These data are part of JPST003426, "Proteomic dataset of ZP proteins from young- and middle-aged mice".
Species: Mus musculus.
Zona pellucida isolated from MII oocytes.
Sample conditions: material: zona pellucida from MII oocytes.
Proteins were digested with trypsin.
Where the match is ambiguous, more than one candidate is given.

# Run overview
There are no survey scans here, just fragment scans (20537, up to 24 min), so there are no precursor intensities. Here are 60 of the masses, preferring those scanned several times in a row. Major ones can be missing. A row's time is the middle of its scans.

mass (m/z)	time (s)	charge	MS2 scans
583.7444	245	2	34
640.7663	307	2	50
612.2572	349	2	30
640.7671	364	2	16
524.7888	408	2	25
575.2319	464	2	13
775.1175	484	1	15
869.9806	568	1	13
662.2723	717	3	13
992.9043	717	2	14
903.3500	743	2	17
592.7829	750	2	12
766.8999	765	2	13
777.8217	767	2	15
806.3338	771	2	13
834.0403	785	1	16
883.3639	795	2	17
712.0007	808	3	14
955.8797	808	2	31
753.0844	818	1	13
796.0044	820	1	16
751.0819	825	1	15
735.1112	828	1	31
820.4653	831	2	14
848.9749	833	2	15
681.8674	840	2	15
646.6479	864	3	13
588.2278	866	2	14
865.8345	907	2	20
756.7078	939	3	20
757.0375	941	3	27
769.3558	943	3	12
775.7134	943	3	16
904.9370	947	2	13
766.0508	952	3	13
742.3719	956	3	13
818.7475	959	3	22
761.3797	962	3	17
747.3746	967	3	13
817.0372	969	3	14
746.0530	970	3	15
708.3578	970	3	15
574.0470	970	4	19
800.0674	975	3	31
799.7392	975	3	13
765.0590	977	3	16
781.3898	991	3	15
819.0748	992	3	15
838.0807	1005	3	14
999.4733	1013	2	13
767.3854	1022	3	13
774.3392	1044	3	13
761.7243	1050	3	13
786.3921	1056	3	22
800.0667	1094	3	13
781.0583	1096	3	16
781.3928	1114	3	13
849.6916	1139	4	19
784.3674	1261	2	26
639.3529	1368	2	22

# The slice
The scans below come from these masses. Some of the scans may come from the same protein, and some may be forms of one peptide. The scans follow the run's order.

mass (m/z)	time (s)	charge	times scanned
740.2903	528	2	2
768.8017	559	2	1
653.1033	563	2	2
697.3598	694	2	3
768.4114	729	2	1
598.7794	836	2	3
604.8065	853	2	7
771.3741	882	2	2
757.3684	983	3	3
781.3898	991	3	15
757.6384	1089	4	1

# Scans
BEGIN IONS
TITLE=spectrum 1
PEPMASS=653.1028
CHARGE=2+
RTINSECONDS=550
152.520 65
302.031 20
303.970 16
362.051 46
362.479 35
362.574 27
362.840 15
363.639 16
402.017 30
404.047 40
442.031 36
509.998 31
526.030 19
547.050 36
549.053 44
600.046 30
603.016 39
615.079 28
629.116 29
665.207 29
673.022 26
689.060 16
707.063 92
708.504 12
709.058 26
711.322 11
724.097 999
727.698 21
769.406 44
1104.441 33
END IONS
Proposed peptides: no peptide assigned

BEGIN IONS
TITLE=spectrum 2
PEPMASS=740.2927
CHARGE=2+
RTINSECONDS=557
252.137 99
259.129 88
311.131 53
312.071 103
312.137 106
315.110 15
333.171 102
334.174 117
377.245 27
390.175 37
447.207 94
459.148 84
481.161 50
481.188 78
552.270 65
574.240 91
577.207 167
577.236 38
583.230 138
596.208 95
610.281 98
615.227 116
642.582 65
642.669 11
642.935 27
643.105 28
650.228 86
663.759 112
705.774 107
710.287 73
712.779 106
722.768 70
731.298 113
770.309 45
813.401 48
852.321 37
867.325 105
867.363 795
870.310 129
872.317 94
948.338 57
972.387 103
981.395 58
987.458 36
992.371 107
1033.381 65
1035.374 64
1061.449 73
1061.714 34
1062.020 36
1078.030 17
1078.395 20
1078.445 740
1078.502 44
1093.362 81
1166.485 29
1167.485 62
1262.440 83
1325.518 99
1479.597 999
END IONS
Proposed peptides: {"GPC[Carbamidomethyl]SPNPC[Carbamidomethyl]YNDAK": "confident, 99%"}
Protein: Lactadherin (Mfge8, P21956)
Interpreted peaks:
m/z 1479.597: precursor
m/z 867.363: y7
m/z 1078.445: y9
m/z 870.310: b8
m/z 731.298: precursor-H2O^2
m/z 333.171: y3
m/z 1325.518: y11
m/z 610.281: y5
m/z 596.208: b6-NH3
m/z 574.240: y10-H2O^2
m/z 1262.440: b11
m/z 481.188: b5-H2O
m/z 710.287: b7
m/z 1061.449: y9-NH3
m/z 1033.381: b9
m/z 981.395: y8
m/z 770.309: y6
m/z 852.321: b8-H2O
m/z 315.110: b3

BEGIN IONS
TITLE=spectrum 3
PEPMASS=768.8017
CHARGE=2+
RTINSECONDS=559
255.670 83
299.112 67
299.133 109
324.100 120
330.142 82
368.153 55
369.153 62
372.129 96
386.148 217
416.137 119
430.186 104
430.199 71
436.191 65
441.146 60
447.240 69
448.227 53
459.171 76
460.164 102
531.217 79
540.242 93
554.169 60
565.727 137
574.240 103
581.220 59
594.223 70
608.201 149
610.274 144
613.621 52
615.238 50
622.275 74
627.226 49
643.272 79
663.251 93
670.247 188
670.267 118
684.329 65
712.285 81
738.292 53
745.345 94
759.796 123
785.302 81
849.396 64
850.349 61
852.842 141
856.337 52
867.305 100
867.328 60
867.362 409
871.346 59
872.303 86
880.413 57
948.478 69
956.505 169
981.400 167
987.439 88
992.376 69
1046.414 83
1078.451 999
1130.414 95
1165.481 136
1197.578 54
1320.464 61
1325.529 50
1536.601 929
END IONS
Against scan 2, the neutral mass is about 57.02 Da heavier. Shared peaks include that scan's y5, y7, y8, y9 and y11. Moved by the same mass: that scan's b3 to 372.129.
Proposed peptides: {"[Carbamidomethyl]-GPC[Carbamidomethyl]SPNPC[Carbamidomethyl]YNDAK": "leaning, 70%", "something unlisted": "doubtful, 30%"}
Protein: Lactadherin (Mfge8, P21956), if the peptide is right
Interpreted peaks:
m/z 1078.451: y9
m/z 1536.601: precursor
m/z 867.362: y7
m/z 981.400: y8
m/z 610.274: y5
m/z 1165.481: y10
m/z 759.796: precursor-H2O^2
m/z 670.267: b6
m/z 299.133: SPN internal
m/z 574.240: y10-H2O^2
m/z 372.129: b3
m/z 663.251: y11^2
m/z 531.217: y9-NH3^2
m/z 459.171: b4
m/z 430.199: y4-NH3
m/z 850.349: y7-NH3
m/z 441.146: b4-H2O
m/z 1325.529: y11

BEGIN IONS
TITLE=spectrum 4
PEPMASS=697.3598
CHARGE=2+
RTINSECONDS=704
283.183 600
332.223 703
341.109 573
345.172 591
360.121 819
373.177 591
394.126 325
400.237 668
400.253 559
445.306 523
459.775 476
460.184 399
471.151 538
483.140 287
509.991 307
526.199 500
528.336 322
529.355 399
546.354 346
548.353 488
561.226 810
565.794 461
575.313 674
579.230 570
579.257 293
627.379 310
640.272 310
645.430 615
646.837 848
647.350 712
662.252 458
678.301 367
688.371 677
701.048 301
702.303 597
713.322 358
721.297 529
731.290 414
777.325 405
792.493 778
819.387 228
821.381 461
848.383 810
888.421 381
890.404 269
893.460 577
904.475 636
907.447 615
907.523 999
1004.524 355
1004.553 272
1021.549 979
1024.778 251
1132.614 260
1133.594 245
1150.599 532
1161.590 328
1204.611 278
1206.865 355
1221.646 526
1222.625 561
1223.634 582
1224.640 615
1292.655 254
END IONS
Proposed peptides: {"TAAENDFVTLK[Carbamidomethyl]K": "leaning, 70%", "TAAENDFVTLKK[Carbamidomethyl]": "doubtful, 5%", "something unlisted": "doubtful, 25%"}
The peaks do not settle the modification site.
Protein: Keratin, type II cytoskeletal 2 epidermal (KRT2, P35908, Homo sapiens) (or a close relative), a common contaminant, if the peptide is right
Interpreted peaks under the best match:
m/z 907.523: y7
m/z 1021.549: y8
m/z 646.837: y11^2
m/z 848.383: b8
m/z 792.493: y6
m/z 332.223: y2
m/z 688.371: precursor-H2O^2
m/z 645.430: y5
m/z 345.172: a4
m/z 373.177: b4
m/z 400.253: TLK[Carbamidomethyl] internal
m/z 1150.599: y9
m/z 1221.646: y10
m/z 445.306: y3
m/z 731.290: b7-H2O
m/z 546.354: y4
m/z 528.336: y4-H2O
m/z 1204.611: y10-NH3
m/z 1004.553: y8-NH3
m/z 1132.614: y9-H2O
m/z 1292.655: y11
m/z 1133.594: y9-NH3

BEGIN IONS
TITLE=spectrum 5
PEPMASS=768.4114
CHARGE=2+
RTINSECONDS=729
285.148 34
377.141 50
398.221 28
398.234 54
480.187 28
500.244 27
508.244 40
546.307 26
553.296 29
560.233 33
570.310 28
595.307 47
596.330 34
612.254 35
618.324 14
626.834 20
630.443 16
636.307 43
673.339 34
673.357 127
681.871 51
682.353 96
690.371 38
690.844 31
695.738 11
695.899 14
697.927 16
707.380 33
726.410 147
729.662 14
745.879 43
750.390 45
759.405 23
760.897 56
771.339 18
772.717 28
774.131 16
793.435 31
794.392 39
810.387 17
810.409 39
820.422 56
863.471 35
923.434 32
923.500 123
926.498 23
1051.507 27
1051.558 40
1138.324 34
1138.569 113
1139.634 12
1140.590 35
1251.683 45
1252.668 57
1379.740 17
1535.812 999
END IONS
Proposed peptides: {"[Carbamidomethyl]-VQISQLHQEIQR": "fairly confident, 90%"}
Interpreted peaks:
m/z 1535.812: precursor
m/z 726.410: b6
m/z 673.357: y5
m/z 923.500: y7
m/z 1138.569: y9
m/z 398.234: b3
m/z 595.307: b5-H2O
m/z 1251.683: y10
m/z 1051.558: y8
m/z 810.409: y6
m/z 690.371: y11^2
m/z 863.471: b7
m/z 759.405: precursor-H2O^2
m/z 1379.740: y11

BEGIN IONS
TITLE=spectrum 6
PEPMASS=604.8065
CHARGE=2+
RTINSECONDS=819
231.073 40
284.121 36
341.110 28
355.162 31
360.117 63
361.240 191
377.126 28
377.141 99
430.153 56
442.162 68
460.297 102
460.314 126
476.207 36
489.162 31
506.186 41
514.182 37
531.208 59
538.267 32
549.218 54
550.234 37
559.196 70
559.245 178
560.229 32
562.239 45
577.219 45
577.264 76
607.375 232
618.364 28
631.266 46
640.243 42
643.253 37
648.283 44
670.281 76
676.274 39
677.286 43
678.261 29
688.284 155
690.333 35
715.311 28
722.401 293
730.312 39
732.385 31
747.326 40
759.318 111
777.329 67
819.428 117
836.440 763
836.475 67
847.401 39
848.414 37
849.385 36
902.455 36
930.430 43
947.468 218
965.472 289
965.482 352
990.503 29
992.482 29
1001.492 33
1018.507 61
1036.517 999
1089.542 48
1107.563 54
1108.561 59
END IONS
Proposed peptides: {"TAAENDFVTLK": "confident, 99%"}
Protein: Keratin, type II cytoskeletal 2 epidermal (KRT2, P35908, Homo sapiens) (or a close relative), a common contaminant
Interpreted peaks:
m/z 1036.517: y9
m/z 836.440: y7
m/z 965.482: y8
m/z 722.401: y6
m/z 607.375: y5
m/z 947.468: y8-H2O
m/z 361.240: y3
m/z 460.314: y4
m/z 377.141: NDF internal
m/z 1018.507: y9-H2O
m/z 1108.561: y10+i
m/z 430.153: AEND internal
m/z 1107.563: y10
m/z 1089.542: y10-H2O
m/z 506.186: ENDF internal
m/z 476.207: NDFV internal
m/z 355.162: b4-H2O

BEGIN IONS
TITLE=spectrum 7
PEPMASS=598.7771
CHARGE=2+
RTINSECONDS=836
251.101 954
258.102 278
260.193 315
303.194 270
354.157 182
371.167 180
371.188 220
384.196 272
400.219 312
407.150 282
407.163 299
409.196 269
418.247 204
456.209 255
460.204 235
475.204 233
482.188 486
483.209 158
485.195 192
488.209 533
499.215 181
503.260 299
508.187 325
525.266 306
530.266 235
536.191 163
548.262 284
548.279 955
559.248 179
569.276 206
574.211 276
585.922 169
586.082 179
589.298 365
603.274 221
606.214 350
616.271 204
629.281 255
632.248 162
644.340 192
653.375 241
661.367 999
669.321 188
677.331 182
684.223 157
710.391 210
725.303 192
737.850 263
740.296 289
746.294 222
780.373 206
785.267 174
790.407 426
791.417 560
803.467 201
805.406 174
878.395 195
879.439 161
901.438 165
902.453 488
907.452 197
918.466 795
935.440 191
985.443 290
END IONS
Proposed peptides: {"DYQELM[Carbamidomethyl]NVK": "tentative, 45%", "DYQELMNVK[Carbamidomethyl]": "doubtful, 20%", "something unlisted": "doubtful, 35%"}
The peaks do not settle the modification site.
Protein: Keratin, type II cytoskeletal 2 epidermal (KRT2, P35908, Homo sapiens) (or a close relative), a common contaminant, if the peptide is right
Interpreted peaks under the best match:
m/z 661.367: y5
m/z 548.279: y4
m/z 251.101: a2
m/z 918.466: y7
m/z 790.407: y6
m/z 407.150: b3
m/z 371.188: QEL internal
m/z 644.340: y5-NH3
m/z 559.248: QELM[Carbamidomethyl] internal
m/z 901.438: y7-NH3
m/z 536.191: b4
m/z 632.248: b5-NH3

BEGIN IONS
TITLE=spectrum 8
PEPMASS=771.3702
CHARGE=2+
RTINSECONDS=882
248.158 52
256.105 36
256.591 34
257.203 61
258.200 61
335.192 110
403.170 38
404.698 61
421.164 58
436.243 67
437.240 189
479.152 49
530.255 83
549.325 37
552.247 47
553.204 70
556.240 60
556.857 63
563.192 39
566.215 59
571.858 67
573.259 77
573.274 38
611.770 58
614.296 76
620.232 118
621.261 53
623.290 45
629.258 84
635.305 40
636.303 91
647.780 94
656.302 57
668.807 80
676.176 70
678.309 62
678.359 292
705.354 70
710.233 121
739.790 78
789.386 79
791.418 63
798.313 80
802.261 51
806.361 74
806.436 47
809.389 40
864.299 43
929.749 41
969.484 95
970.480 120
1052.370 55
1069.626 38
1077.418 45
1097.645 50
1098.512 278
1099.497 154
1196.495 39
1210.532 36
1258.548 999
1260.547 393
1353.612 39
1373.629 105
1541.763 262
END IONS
Proposed peptides: {"[Carbamidomethyl]-LLC[Carbamidomethyl]EYQELTSTK": "tentative, 60%", "something unlisted": "tentative, 40%"}
Interpreted peaks:
m/z 1258.548: y10
m/z 678.359: y6
m/z 1098.512: y9
m/z 335.192: y3
m/z 969.484: y8
m/z 789.386: y7-NH3
m/z 436.243: y4
m/z 621.261: y10-NH3^2
m/z 248.158: y2
m/z 806.436: y7
m/z 1353.612: y11-H2O
m/z 573.274: b4
m/z 549.325: y5

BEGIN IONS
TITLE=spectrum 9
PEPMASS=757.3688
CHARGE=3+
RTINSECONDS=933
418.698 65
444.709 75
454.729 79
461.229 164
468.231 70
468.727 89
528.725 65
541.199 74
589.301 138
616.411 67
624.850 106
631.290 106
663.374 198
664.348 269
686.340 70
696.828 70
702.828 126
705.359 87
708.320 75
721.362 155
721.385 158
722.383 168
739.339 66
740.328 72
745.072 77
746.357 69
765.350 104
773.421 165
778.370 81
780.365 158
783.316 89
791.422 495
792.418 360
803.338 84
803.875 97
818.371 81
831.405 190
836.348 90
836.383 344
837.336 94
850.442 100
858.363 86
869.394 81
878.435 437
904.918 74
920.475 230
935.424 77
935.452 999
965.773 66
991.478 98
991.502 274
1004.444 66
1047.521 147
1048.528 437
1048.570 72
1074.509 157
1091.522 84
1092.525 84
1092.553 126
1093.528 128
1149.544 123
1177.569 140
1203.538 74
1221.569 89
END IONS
Proposed peptides: {"LGEH[Carbamidomethyl]NIDVLEGGEQFIDAEK": "doubtful, 15%", "LGE[Carbamidomethyl]HNIDVLEGGEQFIDAEK": "doubtful, 10%", "[Carbamidomethyl]-LGEHNIDVLEGGEQFIDAEK": "doubtful, 10%", "something unlisted": "leaning, 65%"}
The peaks do not settle the modification site.
Protein: RIKEN cDNA 1810009J06 gene (1810009J06Rik, Q9CPN7), if the peptide is right
Interpreted peaks under the best match:
m/z 935.452: b8
m/z 1048.528: b9
m/z 836.383: b7
m/z 722.383: y6
m/z 721.362: b6
m/z 1177.569: b10
m/z 589.301: b10^2
m/z 1093.528: y10
m/z 850.442: y7
m/z 705.359: y6-NH3
m/z 818.371: b7-H2O
m/z 468.231: b8^2
m/z 418.698: b7^2

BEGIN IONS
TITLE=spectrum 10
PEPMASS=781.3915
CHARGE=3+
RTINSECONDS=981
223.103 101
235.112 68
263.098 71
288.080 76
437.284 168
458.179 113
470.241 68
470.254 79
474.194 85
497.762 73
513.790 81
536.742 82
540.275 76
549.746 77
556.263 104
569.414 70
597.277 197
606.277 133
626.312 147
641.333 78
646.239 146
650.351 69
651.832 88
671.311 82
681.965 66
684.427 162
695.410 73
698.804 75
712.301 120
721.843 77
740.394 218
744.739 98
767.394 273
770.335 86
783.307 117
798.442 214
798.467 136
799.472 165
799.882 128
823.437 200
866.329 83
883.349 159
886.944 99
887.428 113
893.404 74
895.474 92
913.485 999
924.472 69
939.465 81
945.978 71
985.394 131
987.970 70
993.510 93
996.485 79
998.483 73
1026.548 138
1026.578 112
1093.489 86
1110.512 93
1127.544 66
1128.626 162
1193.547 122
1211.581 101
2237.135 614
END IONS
Proposed peptides: {"AMARLQELLTVSEHWDDKAK isolated at M+1": "doubtful, 25%", "something unlisted": "leaning, 75%"}
Protein: Lysine-specific demethylase 5B (Kdm5b, Q80Y84), if the peptide is right
Interpreted peaks:
m/z 913.485: b8
m/z 1026.578: b9
m/z 895.474: b8-H2O
m/z 513.790: b9^2
m/z 549.746: y9-NH3^2
m/z 998.483: b17^2

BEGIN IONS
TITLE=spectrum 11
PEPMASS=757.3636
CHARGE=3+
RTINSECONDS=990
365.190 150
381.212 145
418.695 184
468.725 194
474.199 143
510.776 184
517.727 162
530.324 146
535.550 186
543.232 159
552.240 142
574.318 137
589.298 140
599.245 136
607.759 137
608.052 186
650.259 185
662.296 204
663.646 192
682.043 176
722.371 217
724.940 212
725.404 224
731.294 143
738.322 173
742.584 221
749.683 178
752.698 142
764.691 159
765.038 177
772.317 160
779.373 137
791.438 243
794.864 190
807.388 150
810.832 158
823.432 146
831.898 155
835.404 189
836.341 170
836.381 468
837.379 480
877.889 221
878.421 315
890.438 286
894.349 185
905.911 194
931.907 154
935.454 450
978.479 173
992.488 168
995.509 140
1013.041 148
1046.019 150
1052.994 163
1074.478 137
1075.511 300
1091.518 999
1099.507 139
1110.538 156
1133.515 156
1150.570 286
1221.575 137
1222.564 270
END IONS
Proposed peptides: {"[Carbamidomethyl]-LGEHNIDVLEGGEQFIDAEK": "doubtful, 15%", "LGEH[Carbamidomethyl]NIDVLEGGEQFIDAEK": "doubtful, 10%", "LGE[Carbamidomethyl]HNIDVLEGGEQFIDAEK": "doubtful, 5%", "LGEHNID[Carbamidomethyl]VLEGGEQFIDAEK": "doubtful, 5%", "something unlisted": "leaning, 65%"}
The peaks do not settle the modification site.
Protein: RIKEN cDNA 1810009J06 gene (1810009J06Rik, Q9CPN7), if the peptide is right
Interpreted peaks under the best match:
m/z 837.379: b7+i
m/z 836.381: b7
m/z 935.454: b8
m/z 1075.511: y10-H2O
m/z 1222.564: y11
m/z 722.371: y6
m/z 418.695: b7^2
m/z 831.898: y15^2
m/z 589.298: b10^2

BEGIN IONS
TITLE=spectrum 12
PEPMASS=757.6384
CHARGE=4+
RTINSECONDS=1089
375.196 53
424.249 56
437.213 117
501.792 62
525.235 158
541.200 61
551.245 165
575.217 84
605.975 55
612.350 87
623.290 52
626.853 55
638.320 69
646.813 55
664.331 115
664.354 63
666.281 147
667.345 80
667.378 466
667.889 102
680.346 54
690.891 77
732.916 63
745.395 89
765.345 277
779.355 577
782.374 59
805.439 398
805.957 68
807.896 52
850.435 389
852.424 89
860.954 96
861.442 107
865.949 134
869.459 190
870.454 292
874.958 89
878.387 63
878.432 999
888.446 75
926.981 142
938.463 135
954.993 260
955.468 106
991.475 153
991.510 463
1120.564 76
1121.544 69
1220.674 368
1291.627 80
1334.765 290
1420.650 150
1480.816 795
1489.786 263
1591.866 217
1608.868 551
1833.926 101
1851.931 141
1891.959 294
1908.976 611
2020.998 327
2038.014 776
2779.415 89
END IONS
Proposed peptides: {"LGEHNINVLEGNEQFIDAANIIK[Glutaryl]HPK": "doubtful, 25%", "LGEHNINVLEGNEQFIDAANIIKHPK[Glutaryl]": "doubtful, 5%", "something unlisted": "leaning, 70%"}
The peaks do not settle the modification site.
Protein: trypsin (Try10, Q792Z1), if the peptide is right
Interpreted peaks under the best match:
m/z 1480.816: y12
m/z 2038.014: y17
m/z 1908.976: y16
m/z 1608.868: y13
m/z 667.378: y11^2
m/z 1220.674: y10
m/z 2020.998: y17-NH3
m/z 1891.959: y16-NH3
m/z 954.993: y16^2
m/z 869.459: y14^2
m/z 1851.931: y15
m/z 437.213: b4
m/z 664.331: b6
m/z 1833.926: y15-H2O
m/z 860.954: y14-NH3^2

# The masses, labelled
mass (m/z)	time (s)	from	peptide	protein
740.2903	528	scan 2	GPC[Carbamidomethyl]SPNPC[Carbamidomethyl]YNDAK	Mfge8
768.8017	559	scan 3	[Carbamidomethyl]-GPC[Carbamidomethyl]SPNPC[Carbamidomethyl]YNDAK (uncertain)	Mfge8, if the peptide is right
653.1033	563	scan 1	unassigned	-
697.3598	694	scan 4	TAAENDFVTLK[Carbamidomethyl]K (uncertain)	KRT2 of Homo sapiens (or a close relative), a contaminant, if the peptide is right
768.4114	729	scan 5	[Carbamidomethyl]-VQISQLHQEIQR	-
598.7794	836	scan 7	DYQELM[Carbamidomethyl]NVK (only a guess)	KRT2 of Homo sapiens (or a close relative), a contaminant, if the peptide is right
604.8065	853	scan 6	TAAENDFVTLK	KRT2 of Homo sapiens (or a close relative), a contaminant
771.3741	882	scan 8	[Carbamidomethyl]-LLC[Carbamidomethyl]EYQELTSTK (uncertain)	-
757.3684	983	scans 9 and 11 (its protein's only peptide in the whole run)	LGEH[Carbamidomethyl]NIDVLEGGEQFIDAEK (only a guess)	RIKEN cDNA 1810009J06 gene (Q9CPN7), if the peptide is right (rests on one peptide)
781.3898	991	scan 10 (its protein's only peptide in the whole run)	AMARLQELLTVSEHWDDKAK isolated at M+1 (only a guess)	Kdm5b, if the peptide is right (rests on one peptide)
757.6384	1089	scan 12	LGEHNINVLEGNEQFIDAANIIK[Glutaryl]HPK (only a guess)	Try10, if the peptide is right